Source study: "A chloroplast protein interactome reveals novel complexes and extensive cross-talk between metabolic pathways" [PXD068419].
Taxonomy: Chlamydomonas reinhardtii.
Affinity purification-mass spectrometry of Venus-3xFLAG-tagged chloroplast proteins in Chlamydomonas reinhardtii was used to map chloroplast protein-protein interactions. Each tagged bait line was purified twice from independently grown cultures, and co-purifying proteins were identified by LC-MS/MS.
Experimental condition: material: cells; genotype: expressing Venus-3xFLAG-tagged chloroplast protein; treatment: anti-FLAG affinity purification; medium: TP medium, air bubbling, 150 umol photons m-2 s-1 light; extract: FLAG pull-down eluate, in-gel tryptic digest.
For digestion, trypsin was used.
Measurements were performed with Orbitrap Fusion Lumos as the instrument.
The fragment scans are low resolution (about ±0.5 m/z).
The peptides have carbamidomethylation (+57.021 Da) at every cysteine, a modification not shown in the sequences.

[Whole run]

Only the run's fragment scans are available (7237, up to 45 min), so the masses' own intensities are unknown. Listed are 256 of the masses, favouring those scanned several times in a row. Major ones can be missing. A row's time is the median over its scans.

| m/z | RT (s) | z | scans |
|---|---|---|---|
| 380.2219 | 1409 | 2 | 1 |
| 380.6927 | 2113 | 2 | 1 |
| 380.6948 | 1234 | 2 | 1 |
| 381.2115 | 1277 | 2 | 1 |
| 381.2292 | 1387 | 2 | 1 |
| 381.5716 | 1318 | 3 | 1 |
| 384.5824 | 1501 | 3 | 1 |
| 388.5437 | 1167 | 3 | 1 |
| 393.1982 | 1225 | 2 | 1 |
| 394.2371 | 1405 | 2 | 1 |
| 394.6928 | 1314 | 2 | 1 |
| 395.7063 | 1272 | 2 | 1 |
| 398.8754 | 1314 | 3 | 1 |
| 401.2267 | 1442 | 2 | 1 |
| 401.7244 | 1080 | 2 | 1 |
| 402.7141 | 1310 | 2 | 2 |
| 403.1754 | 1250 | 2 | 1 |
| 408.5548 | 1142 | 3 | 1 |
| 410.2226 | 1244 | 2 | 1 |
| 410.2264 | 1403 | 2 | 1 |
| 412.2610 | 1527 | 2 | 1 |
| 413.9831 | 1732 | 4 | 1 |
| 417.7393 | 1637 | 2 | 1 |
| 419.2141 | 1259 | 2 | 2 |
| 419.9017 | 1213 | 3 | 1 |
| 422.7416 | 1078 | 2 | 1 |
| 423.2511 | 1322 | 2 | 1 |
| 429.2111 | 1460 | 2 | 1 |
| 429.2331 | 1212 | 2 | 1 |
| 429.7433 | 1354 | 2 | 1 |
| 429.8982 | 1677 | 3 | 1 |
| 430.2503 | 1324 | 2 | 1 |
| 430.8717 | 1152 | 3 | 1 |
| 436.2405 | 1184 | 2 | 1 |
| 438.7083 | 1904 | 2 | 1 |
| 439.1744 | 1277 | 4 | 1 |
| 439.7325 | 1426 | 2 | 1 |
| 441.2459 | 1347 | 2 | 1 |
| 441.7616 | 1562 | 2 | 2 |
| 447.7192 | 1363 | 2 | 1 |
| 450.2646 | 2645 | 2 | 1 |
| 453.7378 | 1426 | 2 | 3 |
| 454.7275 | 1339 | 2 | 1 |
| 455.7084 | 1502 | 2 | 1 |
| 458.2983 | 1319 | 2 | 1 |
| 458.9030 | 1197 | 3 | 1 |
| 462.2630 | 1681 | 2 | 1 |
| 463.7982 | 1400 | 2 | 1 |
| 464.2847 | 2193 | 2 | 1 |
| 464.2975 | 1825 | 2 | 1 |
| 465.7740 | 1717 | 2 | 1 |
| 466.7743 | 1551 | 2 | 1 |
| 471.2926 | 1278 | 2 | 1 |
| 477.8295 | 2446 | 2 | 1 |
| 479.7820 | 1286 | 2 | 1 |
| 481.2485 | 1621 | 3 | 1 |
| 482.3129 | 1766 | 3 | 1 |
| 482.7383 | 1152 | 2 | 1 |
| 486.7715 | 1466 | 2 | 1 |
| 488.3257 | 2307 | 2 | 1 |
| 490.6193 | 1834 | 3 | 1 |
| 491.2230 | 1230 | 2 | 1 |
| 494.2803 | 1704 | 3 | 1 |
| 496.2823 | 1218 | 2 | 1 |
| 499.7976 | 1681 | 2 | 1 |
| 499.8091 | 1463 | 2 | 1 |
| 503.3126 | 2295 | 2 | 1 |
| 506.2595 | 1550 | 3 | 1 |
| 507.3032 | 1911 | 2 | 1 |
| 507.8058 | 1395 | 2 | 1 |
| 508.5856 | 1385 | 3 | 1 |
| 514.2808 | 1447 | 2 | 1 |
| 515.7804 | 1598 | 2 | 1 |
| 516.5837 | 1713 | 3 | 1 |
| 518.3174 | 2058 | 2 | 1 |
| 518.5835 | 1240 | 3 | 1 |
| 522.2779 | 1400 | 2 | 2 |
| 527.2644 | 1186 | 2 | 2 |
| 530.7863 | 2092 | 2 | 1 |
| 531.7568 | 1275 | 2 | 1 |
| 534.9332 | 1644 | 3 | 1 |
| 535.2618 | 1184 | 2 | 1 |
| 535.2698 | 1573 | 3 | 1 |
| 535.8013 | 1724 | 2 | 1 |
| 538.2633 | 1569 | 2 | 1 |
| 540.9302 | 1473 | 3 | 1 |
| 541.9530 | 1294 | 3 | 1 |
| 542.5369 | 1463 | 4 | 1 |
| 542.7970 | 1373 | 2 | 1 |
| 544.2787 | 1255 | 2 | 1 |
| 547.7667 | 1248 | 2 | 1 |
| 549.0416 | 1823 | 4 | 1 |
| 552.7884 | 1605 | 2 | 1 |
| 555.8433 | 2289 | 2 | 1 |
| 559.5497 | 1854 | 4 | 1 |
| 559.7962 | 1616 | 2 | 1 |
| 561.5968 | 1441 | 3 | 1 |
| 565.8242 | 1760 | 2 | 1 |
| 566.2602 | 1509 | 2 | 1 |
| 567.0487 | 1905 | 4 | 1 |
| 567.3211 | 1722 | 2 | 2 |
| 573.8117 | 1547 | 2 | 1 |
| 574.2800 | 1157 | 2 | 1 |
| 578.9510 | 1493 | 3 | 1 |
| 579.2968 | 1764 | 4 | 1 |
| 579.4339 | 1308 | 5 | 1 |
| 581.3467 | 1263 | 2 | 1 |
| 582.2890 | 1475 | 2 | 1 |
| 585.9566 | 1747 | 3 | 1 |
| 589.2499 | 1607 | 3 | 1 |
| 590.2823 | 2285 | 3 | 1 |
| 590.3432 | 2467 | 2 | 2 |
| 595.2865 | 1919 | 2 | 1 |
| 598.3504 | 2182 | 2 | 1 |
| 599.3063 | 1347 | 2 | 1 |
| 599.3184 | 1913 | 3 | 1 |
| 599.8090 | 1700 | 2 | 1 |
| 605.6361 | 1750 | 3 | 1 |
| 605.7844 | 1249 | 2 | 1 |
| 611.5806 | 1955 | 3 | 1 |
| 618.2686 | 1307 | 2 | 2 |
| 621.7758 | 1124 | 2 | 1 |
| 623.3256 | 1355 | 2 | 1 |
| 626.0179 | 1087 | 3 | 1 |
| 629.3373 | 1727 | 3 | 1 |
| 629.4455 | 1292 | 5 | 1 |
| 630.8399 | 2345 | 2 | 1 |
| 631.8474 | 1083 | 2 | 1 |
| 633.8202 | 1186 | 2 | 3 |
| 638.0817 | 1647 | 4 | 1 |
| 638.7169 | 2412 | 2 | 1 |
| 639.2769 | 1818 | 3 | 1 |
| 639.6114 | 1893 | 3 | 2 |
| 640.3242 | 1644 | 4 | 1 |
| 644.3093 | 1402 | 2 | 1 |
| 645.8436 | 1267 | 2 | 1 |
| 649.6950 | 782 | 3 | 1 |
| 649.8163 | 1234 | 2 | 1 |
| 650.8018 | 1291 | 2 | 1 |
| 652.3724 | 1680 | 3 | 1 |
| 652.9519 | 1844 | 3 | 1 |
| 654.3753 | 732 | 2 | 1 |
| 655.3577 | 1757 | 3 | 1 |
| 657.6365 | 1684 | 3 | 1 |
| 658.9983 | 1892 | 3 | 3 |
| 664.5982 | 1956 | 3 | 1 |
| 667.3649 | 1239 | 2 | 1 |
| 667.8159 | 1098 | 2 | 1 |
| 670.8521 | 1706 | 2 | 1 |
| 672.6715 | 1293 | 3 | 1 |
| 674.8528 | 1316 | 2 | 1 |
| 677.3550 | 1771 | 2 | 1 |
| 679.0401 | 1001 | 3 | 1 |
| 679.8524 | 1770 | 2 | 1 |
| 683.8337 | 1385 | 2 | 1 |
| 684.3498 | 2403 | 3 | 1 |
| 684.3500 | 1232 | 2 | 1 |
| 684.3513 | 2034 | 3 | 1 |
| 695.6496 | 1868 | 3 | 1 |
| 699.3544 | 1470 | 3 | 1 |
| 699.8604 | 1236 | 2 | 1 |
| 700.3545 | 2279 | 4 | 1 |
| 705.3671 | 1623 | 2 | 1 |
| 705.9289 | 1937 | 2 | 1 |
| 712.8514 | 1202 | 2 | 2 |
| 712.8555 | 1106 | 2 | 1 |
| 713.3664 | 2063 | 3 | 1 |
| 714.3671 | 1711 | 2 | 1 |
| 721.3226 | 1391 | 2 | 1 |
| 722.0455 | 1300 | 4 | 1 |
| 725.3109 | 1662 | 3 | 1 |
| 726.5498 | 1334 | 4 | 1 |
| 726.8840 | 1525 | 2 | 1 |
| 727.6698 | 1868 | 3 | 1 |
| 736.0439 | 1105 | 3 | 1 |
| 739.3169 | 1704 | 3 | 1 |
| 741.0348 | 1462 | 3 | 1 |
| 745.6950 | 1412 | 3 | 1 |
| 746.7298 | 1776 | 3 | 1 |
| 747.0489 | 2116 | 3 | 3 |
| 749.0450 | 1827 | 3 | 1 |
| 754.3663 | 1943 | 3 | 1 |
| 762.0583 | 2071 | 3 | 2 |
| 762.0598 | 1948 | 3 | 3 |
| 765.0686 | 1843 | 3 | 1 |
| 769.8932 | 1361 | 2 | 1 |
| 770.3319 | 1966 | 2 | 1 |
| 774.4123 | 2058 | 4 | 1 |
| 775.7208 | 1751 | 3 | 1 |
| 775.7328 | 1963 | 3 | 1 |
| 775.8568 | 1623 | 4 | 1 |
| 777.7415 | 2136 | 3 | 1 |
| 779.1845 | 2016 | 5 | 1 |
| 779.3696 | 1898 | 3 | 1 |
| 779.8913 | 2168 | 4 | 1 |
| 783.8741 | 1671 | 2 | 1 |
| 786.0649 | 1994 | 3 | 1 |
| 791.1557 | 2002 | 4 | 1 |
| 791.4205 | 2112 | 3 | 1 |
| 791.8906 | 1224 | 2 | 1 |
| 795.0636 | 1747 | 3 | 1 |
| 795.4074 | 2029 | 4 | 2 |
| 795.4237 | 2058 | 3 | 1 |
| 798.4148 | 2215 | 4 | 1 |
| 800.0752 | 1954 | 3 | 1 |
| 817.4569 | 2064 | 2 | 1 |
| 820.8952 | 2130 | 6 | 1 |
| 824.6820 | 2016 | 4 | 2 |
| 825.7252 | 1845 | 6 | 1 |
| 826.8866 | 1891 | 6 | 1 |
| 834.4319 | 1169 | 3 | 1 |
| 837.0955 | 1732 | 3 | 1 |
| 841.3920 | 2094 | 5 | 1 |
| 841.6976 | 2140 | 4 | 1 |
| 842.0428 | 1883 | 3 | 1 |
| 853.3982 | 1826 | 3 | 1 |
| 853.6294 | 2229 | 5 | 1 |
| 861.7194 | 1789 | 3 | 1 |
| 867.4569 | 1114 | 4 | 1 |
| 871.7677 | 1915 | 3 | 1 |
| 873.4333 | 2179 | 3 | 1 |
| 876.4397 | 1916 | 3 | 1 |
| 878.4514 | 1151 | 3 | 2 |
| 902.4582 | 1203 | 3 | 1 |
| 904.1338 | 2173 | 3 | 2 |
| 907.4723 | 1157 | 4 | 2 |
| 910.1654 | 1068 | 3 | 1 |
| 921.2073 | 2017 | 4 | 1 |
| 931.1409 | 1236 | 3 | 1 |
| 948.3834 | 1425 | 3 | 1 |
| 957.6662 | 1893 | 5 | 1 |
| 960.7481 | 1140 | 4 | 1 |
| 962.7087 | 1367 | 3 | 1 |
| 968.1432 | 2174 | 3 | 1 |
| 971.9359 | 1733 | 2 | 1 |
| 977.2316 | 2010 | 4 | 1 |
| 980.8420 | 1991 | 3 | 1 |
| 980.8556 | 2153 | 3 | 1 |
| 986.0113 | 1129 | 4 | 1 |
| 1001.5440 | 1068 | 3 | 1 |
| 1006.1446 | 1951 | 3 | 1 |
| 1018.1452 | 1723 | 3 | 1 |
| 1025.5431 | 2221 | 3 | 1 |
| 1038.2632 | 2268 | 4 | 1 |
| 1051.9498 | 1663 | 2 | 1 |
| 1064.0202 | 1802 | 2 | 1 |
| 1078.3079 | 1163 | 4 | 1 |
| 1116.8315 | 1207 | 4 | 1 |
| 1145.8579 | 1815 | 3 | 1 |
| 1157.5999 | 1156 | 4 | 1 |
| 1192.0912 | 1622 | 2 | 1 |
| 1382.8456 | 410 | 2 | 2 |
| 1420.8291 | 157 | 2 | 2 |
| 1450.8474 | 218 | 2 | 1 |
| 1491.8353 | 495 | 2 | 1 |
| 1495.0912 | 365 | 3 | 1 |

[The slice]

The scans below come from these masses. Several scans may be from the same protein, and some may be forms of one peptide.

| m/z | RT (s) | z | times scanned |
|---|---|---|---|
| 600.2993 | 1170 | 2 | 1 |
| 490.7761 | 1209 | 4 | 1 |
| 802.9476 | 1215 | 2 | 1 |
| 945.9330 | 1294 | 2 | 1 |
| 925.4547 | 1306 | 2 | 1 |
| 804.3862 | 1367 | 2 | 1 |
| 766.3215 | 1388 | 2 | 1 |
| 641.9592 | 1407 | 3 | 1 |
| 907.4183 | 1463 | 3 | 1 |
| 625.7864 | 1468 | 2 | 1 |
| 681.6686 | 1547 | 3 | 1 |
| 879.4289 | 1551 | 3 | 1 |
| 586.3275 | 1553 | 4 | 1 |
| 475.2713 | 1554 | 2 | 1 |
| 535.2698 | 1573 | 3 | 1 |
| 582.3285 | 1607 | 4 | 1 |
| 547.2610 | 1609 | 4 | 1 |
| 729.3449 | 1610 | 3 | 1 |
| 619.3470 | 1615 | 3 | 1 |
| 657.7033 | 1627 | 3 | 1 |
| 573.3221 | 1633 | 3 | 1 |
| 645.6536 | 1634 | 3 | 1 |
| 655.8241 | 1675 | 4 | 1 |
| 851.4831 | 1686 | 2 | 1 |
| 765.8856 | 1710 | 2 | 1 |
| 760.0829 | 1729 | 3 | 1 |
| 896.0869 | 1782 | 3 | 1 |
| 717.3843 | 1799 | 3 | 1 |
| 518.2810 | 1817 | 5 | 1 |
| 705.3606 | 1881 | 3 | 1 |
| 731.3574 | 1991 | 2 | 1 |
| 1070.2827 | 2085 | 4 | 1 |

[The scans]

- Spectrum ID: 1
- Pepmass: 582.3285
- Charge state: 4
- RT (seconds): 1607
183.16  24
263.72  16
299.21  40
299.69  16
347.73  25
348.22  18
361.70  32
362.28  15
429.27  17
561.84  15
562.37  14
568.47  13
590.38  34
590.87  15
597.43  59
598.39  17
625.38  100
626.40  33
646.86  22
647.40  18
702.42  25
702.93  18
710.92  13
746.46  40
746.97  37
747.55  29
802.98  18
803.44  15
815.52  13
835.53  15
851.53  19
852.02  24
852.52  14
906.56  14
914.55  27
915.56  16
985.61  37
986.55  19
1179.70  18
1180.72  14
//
What it could be: {"SQRGPVPLAQLGHAVQRPVGMK": "very strong, 99%"}
Marked peaks: 263.72 = b(5)++, 361.70 = b(7)++, 429.27 = b(4), 561.84 = y(10)++, 590.38 = y(11)++, 597.43 = a(6), 625.38 = b(6), 626.40 = b(6) isotope, 646.86 = y(12)++, 710.92 = y(13)++, 746.46 = y(14)++, 802.98 = y(15)++, 815.52 = y(7), 835.53 = b(8), 851.53 = y(16)++, 906.56 = b(9), 914.55 = y(8), 915.56 = y(8) isotope, 985.61 = y(9), 986.55 = y(9) isotope, 1179.70 = y(11), 1180.72 = y(11) isotope

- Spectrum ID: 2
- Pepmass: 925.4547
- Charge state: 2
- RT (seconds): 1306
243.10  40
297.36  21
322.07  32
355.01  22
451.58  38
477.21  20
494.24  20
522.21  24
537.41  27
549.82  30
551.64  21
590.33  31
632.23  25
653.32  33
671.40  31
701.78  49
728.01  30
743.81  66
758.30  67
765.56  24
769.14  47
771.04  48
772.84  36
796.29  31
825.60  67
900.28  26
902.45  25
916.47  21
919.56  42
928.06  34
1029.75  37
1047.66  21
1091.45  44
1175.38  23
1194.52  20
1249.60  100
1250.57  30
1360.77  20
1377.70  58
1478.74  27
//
What it could be: {"GGKETKGTATPGNEAEFR": "very strong, 99%"}
Marked peaks: 243.10 = b(3), 322.07 = y(2), 355.01 = b(4)-NH3, 522.21 = y(4), 537.41 = y(10)-H2O++, 765.56 = y(6), 902.45 = y(8)-NH3, 916.47 = precursor-H2O++, 919.56 = y(8), 1091.45 = y(10), 1249.60 = y(12), 1250.57 = y(12) isotope, 1360.77 = y(13)-NH3, 1377.70 = y(13), 1478.74 = y(14)

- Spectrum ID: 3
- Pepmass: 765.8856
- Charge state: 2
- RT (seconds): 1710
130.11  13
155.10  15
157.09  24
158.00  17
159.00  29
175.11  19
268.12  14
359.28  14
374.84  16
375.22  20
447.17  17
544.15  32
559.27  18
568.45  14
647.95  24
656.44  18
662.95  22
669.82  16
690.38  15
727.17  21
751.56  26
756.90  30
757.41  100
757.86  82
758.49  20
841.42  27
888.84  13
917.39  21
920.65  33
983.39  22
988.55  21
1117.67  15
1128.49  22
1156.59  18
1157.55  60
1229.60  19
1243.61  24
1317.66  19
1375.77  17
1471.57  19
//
What it could be: {"RGAEELANWESLR": "very strong, 99%"}
Marked peaks: 157.09 = y(1)-H2O, 159.00 = immonium W, 175.11 = y(1), 268.12 = b(3)-NH3, 375.22 = y(3), 559.27 = y(9)++, 656.44 = b(6), 690.38 = y(5), 756.90 = precursor-H2O++, 757.86 = precursor-NH3++, 841.42 = b(8), 988.55 = y(8), 1117.67 = y(9), 1156.59 = b(10), 1229.60 = y(10)-NH3, 1243.61 = b(11), 1317.66 = y(11)

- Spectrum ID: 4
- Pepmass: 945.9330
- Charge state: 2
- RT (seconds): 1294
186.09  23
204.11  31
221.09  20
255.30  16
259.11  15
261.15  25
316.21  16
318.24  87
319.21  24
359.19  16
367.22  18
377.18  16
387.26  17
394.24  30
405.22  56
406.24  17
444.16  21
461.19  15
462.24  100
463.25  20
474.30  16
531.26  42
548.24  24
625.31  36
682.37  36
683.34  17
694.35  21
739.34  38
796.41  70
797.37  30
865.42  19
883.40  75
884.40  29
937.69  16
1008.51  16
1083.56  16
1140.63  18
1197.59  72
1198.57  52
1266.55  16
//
What it could be: {"YGSGGGSKGGSISGGGYGSGGGK": "very strong, 99%"}
Marked peaks: 186.09 = y(2)-H2O, 204.11 = y(2), 221.09 = b(2), 261.15 = y(3), 318.24 = y(4), 387.26 = y(5)-H2O, 394.24 = a(5), 405.22 = y(5), 406.24 = y(5) isotope, 444.16 = y(6)-H2O, 461.19 = b(6)-H2O, 462.24 = y(6), 463.25 = y(6) isotope, 548.24 = b(7)-H2O, 625.31 = y(7), 682.37 = y(8), 683.34 = y(8) isotope, 694.35 = b(8), 739.34 = y(9), 796.41 = y(10), 797.37 = y(10) isotope, 865.42 = y(11)-H2O, 883.40 = y(11), 884.40 = y(11) isotope, 1008.51 = b(12), 1083.56 = y(13), 1140.63 = y(14), 1197.59 = y(15), 1198.57 = y(15) isotope, 1266.55 = b(16)

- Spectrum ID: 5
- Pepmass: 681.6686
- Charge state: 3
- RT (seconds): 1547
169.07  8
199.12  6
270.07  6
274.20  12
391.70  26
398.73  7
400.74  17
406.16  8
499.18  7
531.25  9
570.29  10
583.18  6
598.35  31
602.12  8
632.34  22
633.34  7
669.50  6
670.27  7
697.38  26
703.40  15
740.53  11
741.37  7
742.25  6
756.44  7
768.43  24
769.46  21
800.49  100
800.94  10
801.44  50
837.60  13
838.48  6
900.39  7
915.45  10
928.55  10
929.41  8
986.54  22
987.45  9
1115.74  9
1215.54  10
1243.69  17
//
What it could be: {"DGGRLVVACEGEPATQEVR": "very strong, 99%"}
Marked peaks: 274.20 = y(2), 400.74 = y(7)++, 499.18 = b(5), 531.25 = y(4), 570.29 = a(6), 598.35 = b(6), 632.34 = y(5), 633.34 = y(5) isotope, 669.50 = a(7), 697.38 = b(7), 703.40 = y(6), 740.53 = a(8), 768.43 = b(8), 800.49 = y(7), 928.55 = b(9), 986.54 = y(9), 987.45 = y(9) isotope, 1243.69 = b(12)

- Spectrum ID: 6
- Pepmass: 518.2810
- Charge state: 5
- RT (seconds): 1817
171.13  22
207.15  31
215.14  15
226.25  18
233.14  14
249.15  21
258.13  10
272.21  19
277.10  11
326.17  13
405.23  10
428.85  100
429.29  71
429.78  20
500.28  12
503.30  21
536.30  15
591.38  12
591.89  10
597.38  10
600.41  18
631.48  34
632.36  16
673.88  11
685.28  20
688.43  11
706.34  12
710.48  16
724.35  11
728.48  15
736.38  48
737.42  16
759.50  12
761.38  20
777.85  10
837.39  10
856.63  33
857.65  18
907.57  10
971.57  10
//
What it could be: {"LGSFLEQHSELFEVDPKKGVSLK": "very strong, 99%"}
Marked peaks: 171.13 = b(2), 258.13 = b(3), 405.23 = b(4), 428.85 = y(8)++, 500.28 = b(5)-H2O or b(9)++, 503.30 = y(5), 591.38 = y(11)-H2O++, 600.41 = y(11)++, 631.48 = y(6), 632.36 = y(6) isotope, 673.88 = y(12)++, 728.48 = y(19)+++, 759.50 = y(7), 856.63 = y(8), 857.65 = y(8) isotope, 971.57 = y(9)

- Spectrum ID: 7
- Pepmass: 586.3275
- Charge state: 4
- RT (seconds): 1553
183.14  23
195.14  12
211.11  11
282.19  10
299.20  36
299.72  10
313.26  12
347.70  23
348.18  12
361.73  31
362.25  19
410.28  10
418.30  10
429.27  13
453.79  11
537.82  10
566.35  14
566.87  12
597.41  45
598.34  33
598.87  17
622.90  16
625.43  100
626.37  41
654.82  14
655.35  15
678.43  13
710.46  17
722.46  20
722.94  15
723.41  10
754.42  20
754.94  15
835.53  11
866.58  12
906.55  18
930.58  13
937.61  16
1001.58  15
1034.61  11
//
Against scan 1, the neutral mass is about 16.00 Da heavier. Shared peaks include scan 1's b(4), b(6), b(7)++, b(8) and b(9). Moved by the same mass, divided by the ion's charge: scan 1's y(8) to 930.58, y(9) to 1001.58, y(12)++ to 655.35, y(14)++ to 754.42.
What it could be: {"SQRGPVPLAQLGHAVQRPVGM[+15.9949]K": "strong, 90%"}
Marked peaks: 313.26 = b(6)++, 361.73 = b(7)++, 418.30 = b(8)++, 429.27 = b(4), 453.79 = b(9)++, 597.41 = a(6), 625.43 = b(6), 626.37 = b(6) isotope, 655.35 = y(12)++, 722.46 = b(7), 754.42 = y(14)++, 835.53 = b(8), 906.55 = b(9), 930.58 = y(8), 1001.58 = y(9), 1034.61 = b(10)

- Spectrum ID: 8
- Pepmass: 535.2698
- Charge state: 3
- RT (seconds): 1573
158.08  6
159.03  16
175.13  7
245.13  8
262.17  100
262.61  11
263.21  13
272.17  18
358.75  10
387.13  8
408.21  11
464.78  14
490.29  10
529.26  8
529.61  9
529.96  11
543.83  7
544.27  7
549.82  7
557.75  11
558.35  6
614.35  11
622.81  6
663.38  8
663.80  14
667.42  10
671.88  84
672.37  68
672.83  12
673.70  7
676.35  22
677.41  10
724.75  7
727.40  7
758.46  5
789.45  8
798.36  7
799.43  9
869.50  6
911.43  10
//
What it could be: {"RDDRNSALWLDSR": "very strong, 99%"}
Marked peaks: 158.08 = y(1)-NH3, 159.03 = immonium W, 175.13 = y(1), 245.13 = y(2)-NH3, 262.17 = y(2), 272.17 = b(2), 387.13 = b(3), 408.21 = b(7)++, 464.78 = b(8)++, 490.29 = y(4), 529.61 = precursor-H2O+++, 557.75 = b(9)++, 614.35 = b(10)++, 671.88 = b(11)++, 676.35 = y(5), 677.41 = y(5) isotope, 727.40 = b(6)-NH3, 789.45 = y(6), 798.36 = b(7)-NH3, 911.43 = b(8)-NH3

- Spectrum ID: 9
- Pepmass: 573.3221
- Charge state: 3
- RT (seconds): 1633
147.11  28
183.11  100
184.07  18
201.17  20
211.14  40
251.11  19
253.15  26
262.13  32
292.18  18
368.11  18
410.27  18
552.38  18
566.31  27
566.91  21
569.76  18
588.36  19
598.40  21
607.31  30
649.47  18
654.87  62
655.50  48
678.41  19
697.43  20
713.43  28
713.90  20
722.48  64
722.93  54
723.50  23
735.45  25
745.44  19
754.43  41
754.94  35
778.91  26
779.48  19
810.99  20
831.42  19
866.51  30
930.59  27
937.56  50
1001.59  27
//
Compared with scan 7, the neutral mass is about 624.34 Da lighter. Recurring here: that scan's y(8), y(9), y(12)++ and y(14)++. Moved by the same mass: that scan's b(8) to 211.14 (b(2) here), b(10) to 410.27 (b(4) here).
What it could be: {"PLAQLGHAVQRPVGM[+15.9949]K": "very strong, 98%"}
Marked peaks: 147.11 = y(1), 183.11 = a(2), 211.14 = b(2), 410.27 = b(4), 552.38 = a(6), 569.76 = y(10)++, 598.40 = y(11)++, 654.87 = y(12)++, 754.43 = y(14)++, 810.99 = y(15)++, 831.42 = y(7), 930.59 = y(8), 1001.59 = y(9)

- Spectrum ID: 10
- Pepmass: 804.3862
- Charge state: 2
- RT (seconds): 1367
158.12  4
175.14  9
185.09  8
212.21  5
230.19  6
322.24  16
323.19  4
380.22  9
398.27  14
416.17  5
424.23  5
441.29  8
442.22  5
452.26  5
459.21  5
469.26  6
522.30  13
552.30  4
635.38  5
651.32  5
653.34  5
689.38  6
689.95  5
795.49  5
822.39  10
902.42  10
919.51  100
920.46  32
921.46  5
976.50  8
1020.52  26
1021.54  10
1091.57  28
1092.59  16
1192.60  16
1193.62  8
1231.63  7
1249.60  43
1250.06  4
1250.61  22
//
Against scan 2, the neutral mass is about 242.14 Da lighter. Shared peaks include that scan's y(2), y(4), y(8), y(10) and y(12).
What it could be: {"ETKGTATPGNEAEFR": "very strong, 99%"}
Marked peaks: 158.12 = y(1)-NH3, 175.14 = y(1), 322.24 = y(2), 398.27 = b(4)-H2O, 416.17 = b(4), 522.30 = y(4), 651.32 = y(5), 689.38 = b(7), 795.49 = precursor-H2O++, 822.39 = y(7), 902.42 = y(8)-NH3, 919.51 = y(8), 920.46 = y(8) isotope, 1020.52 = y(9), 1021.54 = y(9) isotope, 1091.57 = y(10), 1092.59 = y(10) isotope, 1192.60 = y(11), 1193.62 = y(11) isotope, 1231.63 = y(12)-H2O, 1249.60 = y(12)

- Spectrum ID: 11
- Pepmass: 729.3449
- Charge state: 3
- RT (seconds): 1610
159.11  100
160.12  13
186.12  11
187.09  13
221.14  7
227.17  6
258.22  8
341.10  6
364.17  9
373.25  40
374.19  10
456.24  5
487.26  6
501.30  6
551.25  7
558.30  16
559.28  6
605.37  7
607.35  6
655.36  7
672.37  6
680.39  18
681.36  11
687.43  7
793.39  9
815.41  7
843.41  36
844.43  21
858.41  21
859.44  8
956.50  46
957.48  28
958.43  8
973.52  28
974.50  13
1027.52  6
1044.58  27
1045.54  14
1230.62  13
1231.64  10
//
What it could be: {"YGMKAEYIWADGNEGKPEK": "very strong, 99%"}
Marked peaks: 159.11 = immonium W, 187.09 = y(3)++, 221.14 = b(2), 258.22 = y(2)-H2O, 373.25 = y(3), 374.19 = y(3) isotope, 487.26 = y(9)++, 501.30 = y(4), 551.25 = b(5), 558.30 = y(5), 559.28 = y(5) isotope, 605.37 = b(16)+++, 672.37 = y(12)++, 680.39 = b(6), 687.43 = y(6), 843.41 = b(7) or b(15)++, 858.41 = y(8), 859.44 = y(8) isotope, 956.50 = b(8), 957.48 = b(8) isotope, 973.52 = y(9), 974.50 = y(9) isotope, 1027.52 = y(10)-NH3, 1044.58 = y(10), 1045.54 = y(10) isotope, 1230.62 = y(11), 1231.64 = y(11) isotope

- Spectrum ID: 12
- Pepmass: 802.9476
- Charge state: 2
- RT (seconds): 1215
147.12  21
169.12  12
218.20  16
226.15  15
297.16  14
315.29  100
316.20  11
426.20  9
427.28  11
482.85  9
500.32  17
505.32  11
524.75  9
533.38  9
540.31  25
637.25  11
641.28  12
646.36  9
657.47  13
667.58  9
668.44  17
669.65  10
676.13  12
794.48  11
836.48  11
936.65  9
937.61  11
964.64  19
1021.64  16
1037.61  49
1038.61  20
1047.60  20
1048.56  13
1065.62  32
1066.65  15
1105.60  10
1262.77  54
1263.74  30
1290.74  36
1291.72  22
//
What it could be: {"AGSKRPAPAQTPQPAK": "very strong, 99%"}
Marked peaks: 147.12 = y(1), 218.20 = y(2), 297.16 = y(3)-H2O, 315.29 = y(3), 426.20 = y(4)-NH3, 482.85 = b(10)++, 500.32 = b(5), 533.38 = b(11)++, 540.31 = y(5), 641.28 = y(6), 668.44 = b(7), 836.48 = b(9), 937.61 = y(9), 964.64 = b(10), 1037.61 = a(11), 1047.60 = b(11)-H2O, 1065.62 = b(11), 1066.65 = b(11) isotope, 1105.60 = y(11), 1262.77 = a(13), 1290.74 = b(13), 1291.72 = b(13) isotope

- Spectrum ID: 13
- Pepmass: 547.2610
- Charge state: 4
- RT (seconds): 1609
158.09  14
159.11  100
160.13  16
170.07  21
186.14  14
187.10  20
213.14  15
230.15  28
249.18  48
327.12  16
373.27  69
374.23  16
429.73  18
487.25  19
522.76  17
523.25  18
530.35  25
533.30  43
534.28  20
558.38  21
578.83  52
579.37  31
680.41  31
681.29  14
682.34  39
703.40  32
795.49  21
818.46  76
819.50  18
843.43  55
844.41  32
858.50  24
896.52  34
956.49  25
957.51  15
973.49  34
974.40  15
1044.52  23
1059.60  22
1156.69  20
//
Same neutral mass as scan 11, at another charge and at about the same time. The peaks in common include scan 11's b(6), b(8), y(3), y(5), y(8), y(9), y(9)++ and y(10).
What it could be: {"YGMKAEYIWADGNEGKPEK": "very strong, 99%"}
Marked peaks: 159.11 = immonium W, 373.27 = y(3), 374.23 = y(3) isotope, 429.73 = y(8)++, 487.25 = y(9)++, 522.76 = y(10)++, 533.30 = b(5)-H2O, 558.38 = y(5), 680.41 = b(6), 681.29 = b(6) isotope, 818.46 = y(14)++, 843.43 = b(7) or b(15)++, 858.50 = y(8), 956.49 = b(8), 957.51 = b(8) isotope, 973.49 = y(9), 974.40 = y(9) isotope, 1044.52 = y(10)

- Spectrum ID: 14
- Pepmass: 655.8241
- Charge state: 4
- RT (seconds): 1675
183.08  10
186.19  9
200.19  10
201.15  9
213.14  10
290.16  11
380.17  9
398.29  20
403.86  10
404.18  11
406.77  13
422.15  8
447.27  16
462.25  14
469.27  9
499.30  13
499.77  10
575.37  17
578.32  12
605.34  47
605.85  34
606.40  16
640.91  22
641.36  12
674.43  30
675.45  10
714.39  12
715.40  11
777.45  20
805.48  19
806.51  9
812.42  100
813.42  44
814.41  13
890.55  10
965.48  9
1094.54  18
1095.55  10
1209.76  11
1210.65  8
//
What it could be: {"GAPHVLVMCEVFAPDGKPHSTNTR": "very strong, 99%"}
Marked peaks: 406.77 = y(7)++, 462.25 = b(5), 499.30 = y(9)++, 575.37 = b(6), 578.32 = y(5), 605.34 = y(11)++, 640.91 = y(12)++, 674.43 = b(7), 675.45 = b(7) isotope, 714.39 = y(13)++, 715.40 = y(6), 777.45 = a(8), 805.48 = b(8), 806.51 = b(8) isotope, 812.42 = y(7), 813.42 = y(7) isotope, 965.48 = b(9), 1094.54 = b(10), 1209.76 = y(11), 1210.65 = y(11) isotope

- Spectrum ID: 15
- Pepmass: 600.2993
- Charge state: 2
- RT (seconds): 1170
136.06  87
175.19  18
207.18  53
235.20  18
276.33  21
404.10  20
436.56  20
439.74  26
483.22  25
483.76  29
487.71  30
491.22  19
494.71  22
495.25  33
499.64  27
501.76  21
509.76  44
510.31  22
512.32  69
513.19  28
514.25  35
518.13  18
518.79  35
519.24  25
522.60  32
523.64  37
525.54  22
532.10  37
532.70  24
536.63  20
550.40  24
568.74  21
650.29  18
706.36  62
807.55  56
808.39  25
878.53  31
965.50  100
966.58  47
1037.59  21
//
What it could be: {"YASATGHHVTR": "very strong, 99%"}
Marked peaks: 175.19 = y(1), 207.18 = a(2), 235.20 = b(2), 276.33 = y(2), 439.74 = y(8)++, 483.22 = y(9)++, 495.25 = y(4)-NH3, 512.32 = y(4), 513.19 = y(4) isotope, 518.79 = y(10)++, 706.36 = y(6), 807.55 = y(7), 808.39 = y(7) isotope, 878.53 = y(8), 965.50 = y(9), 966.58 = y(9) isotope

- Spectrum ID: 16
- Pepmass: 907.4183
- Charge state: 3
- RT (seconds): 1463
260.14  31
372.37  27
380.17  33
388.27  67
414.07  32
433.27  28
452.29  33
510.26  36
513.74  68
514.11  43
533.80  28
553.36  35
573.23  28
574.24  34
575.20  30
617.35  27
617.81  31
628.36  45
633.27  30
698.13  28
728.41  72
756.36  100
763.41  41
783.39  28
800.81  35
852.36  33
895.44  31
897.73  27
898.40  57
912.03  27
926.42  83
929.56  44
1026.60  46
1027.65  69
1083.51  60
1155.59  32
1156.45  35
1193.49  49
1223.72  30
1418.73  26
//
What it could be: {"SSGSGGGAHCGPGTGGFGSRSLYNLGGHK as its M+1 isotope": "weak, 45%"}
Marked peaks: 380.17 = y(4)-H2O, 433.27 = b(6), 573.23 = y(10)++, 698.13 = b(9), 763.41 = y(23)+++, 1418.73 = y(13)-NH3

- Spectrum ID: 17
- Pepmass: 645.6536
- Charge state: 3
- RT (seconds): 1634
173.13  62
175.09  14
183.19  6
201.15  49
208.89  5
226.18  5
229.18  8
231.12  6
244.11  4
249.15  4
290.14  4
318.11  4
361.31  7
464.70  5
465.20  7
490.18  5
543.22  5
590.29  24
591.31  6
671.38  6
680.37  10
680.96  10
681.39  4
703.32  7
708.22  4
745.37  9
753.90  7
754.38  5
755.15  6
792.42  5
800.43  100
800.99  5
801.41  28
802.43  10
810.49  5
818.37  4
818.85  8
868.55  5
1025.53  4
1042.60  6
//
What it could be: {"SLVEFSDDNKPITQADR": "very strong, 99%"}
Marked peaks: 173.13 = a(2), 175.09 = y(1), 183.19 = b(2)-H2O, 201.15 = b(2), 290.14 = y(2), 361.31 = y(3), 464.70 = y(8)++, 590.29 = y(5), 591.31 = y(5) isotope, 671.38 = y(12)-H2O++, 680.37 = y(12)++, 703.32 = y(6), 753.90 = y(13)++, 800.43 = y(7), 818.37 = y(14)++, 1025.53 = y(9)-NH3, 1042.60 = y(9)

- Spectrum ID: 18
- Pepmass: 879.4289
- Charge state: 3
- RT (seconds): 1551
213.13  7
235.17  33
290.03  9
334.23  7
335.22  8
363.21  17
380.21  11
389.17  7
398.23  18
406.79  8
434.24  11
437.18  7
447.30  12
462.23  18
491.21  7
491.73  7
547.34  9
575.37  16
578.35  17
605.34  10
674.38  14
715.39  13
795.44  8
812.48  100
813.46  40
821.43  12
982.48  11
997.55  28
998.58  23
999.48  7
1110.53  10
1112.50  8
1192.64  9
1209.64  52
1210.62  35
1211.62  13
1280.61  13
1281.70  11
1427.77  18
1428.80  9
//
Compared with scan 14, this peptide measures about 16.00 Da heavier. Shared peaks include that scan's b(5), b(6), b(7), y(5), y(6), y(7) and y(7)++. Moved by the same mass: scan 14's b(8) to 821.43, b(10) to 1110.53.
What it could be: {"GAPHVLVM[+15.9949]CEVFAPDGKPHSTNTR": "very strong, 99%"}
Marked peaks: 290.03 = y(5)++, 335.22 = a(4), 363.21 = b(4), 406.79 = y(7)++, 434.24 = a(5), 462.23 = b(5), 491.73 = b(9)++, 575.37 = b(6), 578.35 = y(5), 605.34 = b(11)++ or y(11)++, 674.38 = b(7), 715.39 = y(6), 795.44 = y(7)-NH3, 812.48 = y(7), 813.46 = y(7) isotope, 821.43 = b(8), 997.55 = y(9), 1110.53 = b(10), 1112.50 = y(10), 1192.64 = y(11)-NH3, 1209.64 = y(11) or b(11), 1280.61 = y(12), 1281.70 = y(12) isotope, 1427.77 = y(13) or b(13)

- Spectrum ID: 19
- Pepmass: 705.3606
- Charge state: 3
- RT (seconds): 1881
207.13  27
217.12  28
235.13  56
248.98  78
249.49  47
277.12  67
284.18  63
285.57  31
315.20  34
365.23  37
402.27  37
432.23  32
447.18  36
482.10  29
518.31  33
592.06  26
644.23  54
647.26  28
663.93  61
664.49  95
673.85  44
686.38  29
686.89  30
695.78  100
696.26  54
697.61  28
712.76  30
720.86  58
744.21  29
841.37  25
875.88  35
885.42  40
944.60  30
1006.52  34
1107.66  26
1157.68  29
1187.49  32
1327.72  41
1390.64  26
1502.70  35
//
What it could be: {"FESFVLPGETKM[+15.9949]DLTGLGR as its M+1 isotope": "strong, 85%"}
Marked peaks: 248.98 = a(2), 277.12 = b(2), 402.27 = y(4), 432.23 = y(12)+++, 647.26 = y(12)++, 686.89 = y(13)-H2O++, 695.78 = y(13)++, 744.21 = y(14)-NH3++, 875.88 = y(16)++ or b(16)-H2O++, 885.42 = b(16)++, 1006.52 = y(9) or b(9), 1107.66 = y(10) or b(10), 1390.64 = y(13)

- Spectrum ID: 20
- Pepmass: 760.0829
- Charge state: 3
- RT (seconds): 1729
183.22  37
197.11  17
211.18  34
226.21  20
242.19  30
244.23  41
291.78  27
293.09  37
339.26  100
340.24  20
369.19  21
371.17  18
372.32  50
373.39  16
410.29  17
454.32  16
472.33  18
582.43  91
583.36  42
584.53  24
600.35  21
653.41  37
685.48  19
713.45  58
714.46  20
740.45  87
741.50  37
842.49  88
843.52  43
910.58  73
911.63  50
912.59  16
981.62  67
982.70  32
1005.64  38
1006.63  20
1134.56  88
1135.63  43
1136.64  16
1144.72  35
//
What it could be: {"KITEAGIEYEYAGLSAPIKPK": "very strong, 99%"}
Marked peaks: 226.21 = y(2)-H2O, 242.19 = b(2), 244.23 = y(2), 291.78 = y(5)++ or b(6)-H2O++, 372.32 = y(3), 373.39 = y(3) isotope, 454.32 = b(4)-H2O, 472.33 = b(4), 582.43 = y(5), 583.36 = y(5) isotope, 600.35 = b(6), 653.41 = y(6), 713.45 = b(7) or b(13)++, 740.45 = y(7), 741.50 = y(7) isotope, 842.49 = b(8), 843.52 = b(8) isotope, 910.58 = y(9), 911.63 = y(9) isotope, 981.62 = y(10), 982.70 = y(10) isotope, 1005.64 = b(9), 1006.63 = b(9) isotope, 1134.56 = b(10), 1135.63 = b(10) isotope, 1144.72 = y(11)

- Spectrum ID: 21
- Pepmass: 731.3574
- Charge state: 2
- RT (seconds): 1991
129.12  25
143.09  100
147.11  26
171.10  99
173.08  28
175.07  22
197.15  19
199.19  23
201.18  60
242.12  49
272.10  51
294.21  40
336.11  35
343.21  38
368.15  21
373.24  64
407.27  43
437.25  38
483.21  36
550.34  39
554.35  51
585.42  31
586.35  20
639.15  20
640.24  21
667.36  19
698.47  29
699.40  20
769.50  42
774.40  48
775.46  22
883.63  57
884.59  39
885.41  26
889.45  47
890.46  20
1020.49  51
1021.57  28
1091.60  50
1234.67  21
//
What it could be: {"VAAEAMDGYFIFK": "very strong, 99%"}
Marked peaks: 129.12 = y(1)-H2O, 143.09 = a(2), 147.11 = y(1), 171.10 = b(2), 242.12 = b(3), 294.21 = y(2), 343.21 = a(4), 407.27 = y(3), 554.35 = y(4), 774.40 = y(6), 775.46 = y(6) isotope, 889.45 = y(7), 890.46 = y(7) isotope, 1020.49 = y(8), 1021.57 = y(8) isotope, 1091.60 = y(9)

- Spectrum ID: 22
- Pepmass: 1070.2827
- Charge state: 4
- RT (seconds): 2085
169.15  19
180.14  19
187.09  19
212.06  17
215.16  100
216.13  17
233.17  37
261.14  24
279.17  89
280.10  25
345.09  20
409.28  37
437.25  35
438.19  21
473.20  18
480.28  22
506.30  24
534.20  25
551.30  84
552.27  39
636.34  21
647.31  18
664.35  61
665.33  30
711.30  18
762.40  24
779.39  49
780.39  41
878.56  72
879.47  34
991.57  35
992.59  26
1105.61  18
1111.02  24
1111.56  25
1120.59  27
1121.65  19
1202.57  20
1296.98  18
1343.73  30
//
What it could be: unassigned

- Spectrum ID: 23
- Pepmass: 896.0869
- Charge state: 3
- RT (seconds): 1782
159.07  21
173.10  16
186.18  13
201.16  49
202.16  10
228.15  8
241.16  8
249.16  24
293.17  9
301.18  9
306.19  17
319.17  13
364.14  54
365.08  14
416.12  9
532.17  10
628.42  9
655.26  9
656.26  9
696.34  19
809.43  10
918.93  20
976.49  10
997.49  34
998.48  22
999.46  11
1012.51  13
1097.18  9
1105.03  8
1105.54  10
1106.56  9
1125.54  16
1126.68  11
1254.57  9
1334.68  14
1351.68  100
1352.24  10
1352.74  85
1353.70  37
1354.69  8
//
What it could be: {"AEYIWADGNEGKPEKGMIFNEMR as its M+1 isotope": "very strong, 99%"}
Marked peaks: 159.07 = immonium W, 173.10 = a(2), 201.16 = b(2), 306.19 = y(2), 364.14 = b(3), 365.08 = b(3) isotope, 532.17 = y(4)-NH3, 696.34 = y(5), 809.43 = y(6), 918.93 = y(16)++, 976.49 = y(17)++, 997.49 = y(8), 998.48 = y(8) isotope, 1105.03 = y(19)++, 1125.54 = y(9), 1126.68 = y(9) isotope, 1254.57 = y(10), 1334.68 = b(12) or y(11)-NH3, 1351.68 = y(11)

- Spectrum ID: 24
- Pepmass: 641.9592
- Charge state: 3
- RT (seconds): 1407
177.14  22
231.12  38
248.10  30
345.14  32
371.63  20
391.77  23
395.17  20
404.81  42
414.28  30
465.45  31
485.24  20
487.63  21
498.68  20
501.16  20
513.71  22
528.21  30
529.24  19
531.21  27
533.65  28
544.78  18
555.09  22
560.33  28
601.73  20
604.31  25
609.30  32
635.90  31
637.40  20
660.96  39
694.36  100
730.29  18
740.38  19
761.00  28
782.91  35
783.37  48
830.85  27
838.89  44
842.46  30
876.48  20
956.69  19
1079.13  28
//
What it could be: {"SCLSRHGGGGGGFGGGGFGSR": "strong, 90%"}
Marked peaks: 248.10 = b(2), 371.63 = b(6)++, 485.24 = b(10)++, 513.71 = b(11)++, 555.09 = b(19)+++ or y(14)-H2O++, 604.31 = b(5), 637.40 = y(7), 660.96 = y(16)++, 694.36 = y(8), 838.89 = y(19)++

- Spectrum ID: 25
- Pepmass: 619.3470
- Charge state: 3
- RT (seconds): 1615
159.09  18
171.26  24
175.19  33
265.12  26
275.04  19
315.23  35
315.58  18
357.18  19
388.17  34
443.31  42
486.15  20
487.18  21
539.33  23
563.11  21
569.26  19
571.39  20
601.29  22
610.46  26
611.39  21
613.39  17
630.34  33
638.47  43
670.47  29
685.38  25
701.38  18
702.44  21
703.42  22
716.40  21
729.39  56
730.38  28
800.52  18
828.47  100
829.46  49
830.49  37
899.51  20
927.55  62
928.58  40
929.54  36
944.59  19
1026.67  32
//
What it could be: {"MQDRVVVVVCNLKPAK": "strong, 90%"}
Marked peaks: 315.23 = y(3), 357.18 = b(3)-H2O, 443.31 = y(4), 539.33 = y(5)-NH3, 630.34 = b(5), 670.47 = y(6), 701.38 = a(6), 729.39 = b(6), 730.38 = b(6) isotope, 800.52 = a(7), 828.47 = b(7), 829.46 = b(7) isotope, 830.49 = y(7), 927.55 = b(8), 928.58 = b(8) isotope, 1026.67 = b(9)

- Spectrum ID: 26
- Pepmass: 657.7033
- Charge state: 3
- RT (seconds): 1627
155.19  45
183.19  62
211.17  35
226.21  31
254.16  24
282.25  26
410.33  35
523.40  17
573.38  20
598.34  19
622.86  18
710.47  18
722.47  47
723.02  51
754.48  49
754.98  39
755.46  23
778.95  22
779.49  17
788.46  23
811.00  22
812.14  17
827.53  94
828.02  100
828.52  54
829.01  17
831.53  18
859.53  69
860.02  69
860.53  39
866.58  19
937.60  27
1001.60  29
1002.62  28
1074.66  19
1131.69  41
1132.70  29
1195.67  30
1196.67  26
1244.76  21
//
Relative to scan 9, this peptide measures about 253.14 Da heavier. Recurring here: scan 9's y(7), y(9), y(11)++ and y(14)++.
What it could be: {"GPVPLAQLGHAVQRPVGM[+15.9949]K": "strong, 90%"}
Marked peaks: 155.19 = b(2), 226.21 = a(3), 254.16 = b(3), 573.38 = y(16)+++, 598.34 = y(11)++, 754.48 = y(14)++, 811.00 = y(15)++ or b(16)++, 831.53 = y(7), 859.53 = y(16)++, 1001.60 = y(9), 1195.67 = y(11), 1196.67 = y(11) isotope

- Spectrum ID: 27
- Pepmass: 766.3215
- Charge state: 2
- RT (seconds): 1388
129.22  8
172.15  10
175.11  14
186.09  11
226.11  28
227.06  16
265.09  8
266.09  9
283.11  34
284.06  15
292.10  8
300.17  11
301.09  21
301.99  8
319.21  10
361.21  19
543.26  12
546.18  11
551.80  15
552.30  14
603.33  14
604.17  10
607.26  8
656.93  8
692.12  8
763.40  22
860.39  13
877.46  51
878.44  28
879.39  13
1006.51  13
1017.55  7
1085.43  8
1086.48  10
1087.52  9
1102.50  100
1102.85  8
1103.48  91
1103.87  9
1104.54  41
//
What it could be: {"ENGQPQ[+0.9840]NCGGQWR": "moderate, 75%", "ENGQPQN[+0.9840]CGGQWR": "very weak, 20%"}
Too few site-determining ions to place the modification firmly.
Marked peaks for the leading candidate: 175.11 = y(1), 226.11 = b(2)-H2O, 283.11 = b(3)-H2O, 301.09 = b(3), 361.21 = y(2), 546.18 = y(4), 552.30 = y(9)++, 603.33 = y(5), 763.40 = y(6), 860.39 = y(7)-NH3, 877.46 = y(7), 878.44 = y(7) isotope, 1006.51 = y(8), 1085.43 = y(9)-H2O, 1086.48 = y(9)-NH3, 1087.52 = y(9)-NH3 isotope, 1103.48 = y(9)

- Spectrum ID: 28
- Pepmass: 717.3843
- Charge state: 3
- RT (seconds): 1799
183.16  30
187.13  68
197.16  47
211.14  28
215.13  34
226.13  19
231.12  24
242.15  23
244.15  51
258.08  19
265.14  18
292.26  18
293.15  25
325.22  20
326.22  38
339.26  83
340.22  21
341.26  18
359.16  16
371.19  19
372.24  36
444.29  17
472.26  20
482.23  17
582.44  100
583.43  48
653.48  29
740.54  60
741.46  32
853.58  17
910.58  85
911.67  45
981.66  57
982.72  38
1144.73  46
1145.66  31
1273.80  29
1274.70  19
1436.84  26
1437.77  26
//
Relative to scan 20, the neutral mass is about 128.10 Da lighter. The peaks in common include that scan's y(2), y(3), y(5), y(6), y(7), y(9), y(10) and y(11). Moved by the same mass: scan 20's b(6) to 472.26 (b(5) here).
What it could be: {"ITEAGIEYEYAGLSAPIKPK": "very strong, 99%"}
Marked peaks: 187.13 = a(2), 197.16 = b(2)-H2O, 215.13 = b(2), 226.13 = y(2)-H2O, 244.15 = y(2), 326.22 = b(3)-H2O, 372.24 = y(3), 444.29 = a(5), 472.26 = b(5), 582.44 = y(5), 583.43 = y(5) isotope, 653.48 = y(6), 740.54 = y(7), 741.46 = y(7) isotope, 853.58 = y(8), 910.58 = y(9), 911.67 = y(9) isotope, 981.66 = y(10), 982.72 = y(10) isotope, 1144.73 = y(11), 1145.66 = y(11) isotope, 1273.80 = y(12), 1274.70 = y(12) isotope, 1436.84 = y(13), 1437.77 = y(13) isotope

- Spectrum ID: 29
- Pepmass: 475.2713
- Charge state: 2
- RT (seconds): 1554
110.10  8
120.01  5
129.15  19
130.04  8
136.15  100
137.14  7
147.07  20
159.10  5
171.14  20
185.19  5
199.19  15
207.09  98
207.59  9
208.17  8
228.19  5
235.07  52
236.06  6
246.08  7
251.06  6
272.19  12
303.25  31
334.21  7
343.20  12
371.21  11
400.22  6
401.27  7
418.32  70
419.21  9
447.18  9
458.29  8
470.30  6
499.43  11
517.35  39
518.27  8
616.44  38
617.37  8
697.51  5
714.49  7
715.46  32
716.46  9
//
What it could be: {"AYVVVN[+0.9840]GVK": "very strong, 99%"}
Marked peaks: 129.15 = y(1)-H2O, 136.15 = immonium Y, 147.07 = y(1), 207.09 = a(2), 228.19 = y(2)-H2O, 235.07 = b(2), 246.08 = y(2), 303.25 = y(3), 334.21 = b(3), 400.22 = y(4)-H2O, 401.27 = y(4)-NH3, 418.32 = y(4), 419.21 = y(4) isotope, 517.35 = y(5), 518.27 = y(5) isotope, 616.44 = y(6), 617.37 = y(6) isotope, 697.51 = y(7)-H2O, 715.46 = y(7), 716.46 = y(7) isotope

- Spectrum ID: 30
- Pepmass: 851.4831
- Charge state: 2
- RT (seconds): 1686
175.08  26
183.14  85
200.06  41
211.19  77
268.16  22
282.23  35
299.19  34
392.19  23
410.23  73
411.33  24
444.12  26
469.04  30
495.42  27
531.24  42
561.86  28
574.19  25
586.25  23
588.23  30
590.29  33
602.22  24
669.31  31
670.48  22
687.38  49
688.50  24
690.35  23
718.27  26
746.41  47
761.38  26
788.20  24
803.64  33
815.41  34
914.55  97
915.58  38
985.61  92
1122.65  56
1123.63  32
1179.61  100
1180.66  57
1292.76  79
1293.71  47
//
Against scan 9, this peptide measures about 15.99 Da lighter. The peaks in common include scan 9's b(2) and b(4). Moved by the same mass, divided by the ion's charge: that scan's y(7) to 815.41, y(8) to 914.55, y(9) to 985.61, y(10)++ to 561.86, y(11)++ to 590.29.
What it could be: {"PLAQLGHAVQRPVGMK": "very strong, 99%"}
Marked peaks: 183.14 = a(2), 211.19 = b(2), 282.23 = b(3), 392.19 = b(4)-H2O, 410.23 = b(4), 411.33 = b(4) isotope, 495.42 = a(5), 531.24 = y(5), 561.86 = y(10)++, 590.29 = y(11)++, 669.31 = y(6)-H2O, 687.38 = y(6), 688.50 = y(6) isotope, 746.41 = y(14)++, 815.41 = y(7), 914.55 = y(8), 915.58 = y(8) isotope, 985.61 = y(9), 1122.65 = y(10), 1123.63 = y(10) isotope, 1179.61 = y(11), 1180.66 = y(11) isotope, 1292.76 = y(12), 1293.71 = y(12) isotope

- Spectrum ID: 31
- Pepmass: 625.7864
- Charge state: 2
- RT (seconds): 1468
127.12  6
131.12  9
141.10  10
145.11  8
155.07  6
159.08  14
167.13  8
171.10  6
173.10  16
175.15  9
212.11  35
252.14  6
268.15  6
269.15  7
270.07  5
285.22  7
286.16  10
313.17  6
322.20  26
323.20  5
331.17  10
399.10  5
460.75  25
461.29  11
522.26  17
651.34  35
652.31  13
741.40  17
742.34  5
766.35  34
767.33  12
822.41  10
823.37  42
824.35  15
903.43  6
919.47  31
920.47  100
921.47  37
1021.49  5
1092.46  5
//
Relative to scan 10, the neutral mass is about 357.20 Da lighter. Shared peaks include scan 10's y(1), y(2), y(4) and y(5).
What it could be: {"GTATPGN[+0.9840]EAEFR": "strong, 95%"}
Marked peaks: 131.12 = a(2), 141.10 = b(2)-H2O, 159.08 = b(2), 175.15 = y(1), 212.11 = b(3)-H2O, 313.17 = b(4)-H2O, 322.20 = y(2), 331.17 = b(4), 460.75 = y(8)++, 522.26 = y(4), 651.34 = y(5), 652.31 = y(5) isotope, 766.35 = y(6), 767.33 = y(6) isotope, 823.37 = y(7), 824.35 = y(7) isotope, 903.43 = y(8)-NH3, 920.47 = y(8), 921.47 = y(8) isotope, 1021.49 = y(9), 1092.46 = y(10)

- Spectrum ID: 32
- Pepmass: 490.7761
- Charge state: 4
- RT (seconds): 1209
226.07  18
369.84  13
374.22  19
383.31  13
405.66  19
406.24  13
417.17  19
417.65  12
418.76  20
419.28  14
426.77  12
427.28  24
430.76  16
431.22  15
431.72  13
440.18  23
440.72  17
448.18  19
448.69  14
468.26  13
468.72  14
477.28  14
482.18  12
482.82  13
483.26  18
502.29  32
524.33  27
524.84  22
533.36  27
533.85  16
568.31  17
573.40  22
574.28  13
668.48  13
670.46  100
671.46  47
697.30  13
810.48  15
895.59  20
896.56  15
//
Compared with scan 12, the neutral mass is about 355.19 Da heavier. The peaks in common include scan 12's b(7), b(10)++ and b(11)++. Moved by the same mass: scan 12's y(1) to 502.29 (y(4) here), y(2) to 573.40 (y(5) here), y(3) to 670.46 (y(6) here), y(5) to 895.59 (y(8) here).
What it could be: {"AGSKRPAPAQTPQPAKAQR": "very strong, 99%"}
Marked peaks: 374.22 = y(3), 383.31 = b(8)++, 418.76 = b(9)++, 482.82 = b(10)++, 502.29 = y(4), 533.36 = b(11)++, 573.40 = y(5), 668.48 = b(7), 670.46 = y(6), 671.46 = y(6) isotope, 895.59 = y(8), 896.56 = y(8) isotope

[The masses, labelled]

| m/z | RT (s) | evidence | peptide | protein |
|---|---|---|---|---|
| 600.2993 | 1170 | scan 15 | YASATGHHVTR | isoleucine--tRNA ligase (A8J9F3) |
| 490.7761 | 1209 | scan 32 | AGSKRPAPAQTPQPAKAQR | Nucleoplasmin-like domain-containing protein (A0A2K3D658) |
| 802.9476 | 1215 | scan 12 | AGSKRPAPAQTPQPAK | Nucleoplasmin-like domain-containing protein (A0A2K3D658) |
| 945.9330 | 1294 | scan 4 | YGSGGGSKGGSISGGGYGSGGGK | KRT2 of Homo sapiens (or a close relative), a contaminant |
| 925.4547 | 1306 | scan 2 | GGKETKGTATPGNEAEFR | Nucleoplasmin-like domain-containing protein (A0A2K3D658) |
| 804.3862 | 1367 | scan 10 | ETKGTATPGNEAEFR | Nucleoplasmin-like domain-containing protein (A0A2K3D658) |
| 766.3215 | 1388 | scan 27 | ENGQPQ[+0.9840]NCGGQWR (site uncertain) | FLG2 of Homo sapiens, a contaminant |
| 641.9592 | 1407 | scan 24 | SCLSRHGGGGGGFGGGGFGSR | KRT2 of Homo sapiens (or a close relative), a contaminant |
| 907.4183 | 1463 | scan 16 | SSGSGGGAHCGPGTGGFGSRSLYNLGGHK as its M+1 isotope (only a guess) | - |
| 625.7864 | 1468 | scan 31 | GTATPGN[+0.9840]EAEFR | Nucleoplasmin-like domain-containing protein (A0A2K3D658) |
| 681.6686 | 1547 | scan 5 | DGGRLVVACEGEPATQEVR | Choice-of-anchor I domain-containing protein (A8JGF3) |
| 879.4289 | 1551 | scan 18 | GAPHVLVM[+15.9949]CEVFAPDGKPHSTNTR | GLN2 |
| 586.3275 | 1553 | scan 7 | SQRGPVPLAQLGHAVQRPVGM[+15.9949]K | Nucleoplasmin-like domain-containing protein (A0A2K3D658) |
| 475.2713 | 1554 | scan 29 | AYVVVN[+0.9840]GVK | LciC |
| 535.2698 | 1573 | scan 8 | RDDRNSALWLDSR | RB38 |
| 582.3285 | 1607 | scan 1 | SQRGPVPLAQLGHAVQRPVGMK | Nucleoplasmin-like domain-containing protein (A0A2K3D658) |
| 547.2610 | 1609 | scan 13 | YGMKAEYIWADGNEGKPEK | a variant or close relative of GLN2 |
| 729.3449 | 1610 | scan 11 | YGMKAEYIWADGNEGKPEK | a variant or close relative of GLN2 |
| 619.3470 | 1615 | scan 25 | MQDRVVVVVCNLKPAK | - |
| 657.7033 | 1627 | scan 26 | GPVPLAQLGHAVQRPVGM[+15.9949]K | Nucleoplasmin-like domain-containing protein (A0A2K3D658) |
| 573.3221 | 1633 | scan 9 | PLAQLGHAVQRPVGM[+15.9949]K | Nucleoplasmin-like domain-containing protein (A0A2K3D658) |
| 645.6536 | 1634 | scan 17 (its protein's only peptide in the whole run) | SLVEFSDDNKPITQADR | Uncharacterized protein (A8I775) (rests on one peptide) |
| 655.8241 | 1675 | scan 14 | GAPHVLVMCEVFAPDGKPHSTNTR | GLN2 |
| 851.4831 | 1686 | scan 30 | PLAQLGHAVQRPVGMK | Nucleoplasmin-like domain-containing protein (A0A2K3D658) |
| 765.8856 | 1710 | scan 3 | RGAEELANWESLR | RB38 |
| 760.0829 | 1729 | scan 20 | KITEAGIEYEYAGLSAPIKPK | Uncharacterized protein (A8J450) |
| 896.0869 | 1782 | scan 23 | AEYIWADGNEGKPEKGMIFNEMR as its M+1 isotope | GLN2 |
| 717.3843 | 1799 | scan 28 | ITEAGIEYEYAGLSAPIKPK | Uncharacterized protein (A8J450) |
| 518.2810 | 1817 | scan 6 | LGSFLEQHSELFEVDPKKGVSLK | Nucleoplasmin-like domain-containing protein (A0A2K3D658) |
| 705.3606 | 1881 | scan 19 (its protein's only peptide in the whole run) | FESFVLPGETKM[+15.9949]DLTGLGR as its M+1 isotope | Uncharacterized protein (A0A2K3DCJ3) (rests on one peptide) |
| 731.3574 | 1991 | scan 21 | VAAEAMDGYFIFK | Uncharacterized protein (A8J450) |
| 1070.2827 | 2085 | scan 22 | unlabelled | - |

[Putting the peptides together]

- Scans 1, 2, 6, 7, 9, 10, 12, 26, 30, 31 and 32: 9 peptides of Nucleoplasmin-like domain-containing protein (CHLRE_12g551050v5, A0A2K3D658). These scans cover residues 238-256, 300-317, 326-347 and 353-375 of its 382 residues.
- Scans 3 and 8: 2 peptides of 38 kDa RNA-binding protein (RB38, Q6EMK7). These scans cover residues 169-181 and 225-237 of its 382 residues.
- Scans 4 and 24: 2 peptides of Keratin, type II cytoskeletal 2 epidermal (KRT2, P35908, Homo sapiens), a common contaminant. These scans cover residues 41-61 and 573-595 of its 639 residues.
- Scans 11, 13, 14, 18 and 23: 3 peptides of Glutamine synthetase, chloroplastic (GLN2, Q42689) or of its close relatives.
- Scans 20, 21 and 28: 3 peptides of Uncharacterized protein (CHLRE_08g368500v5, A8J450). These scans cover residues 80-92 and 156-176 of its 181 residues.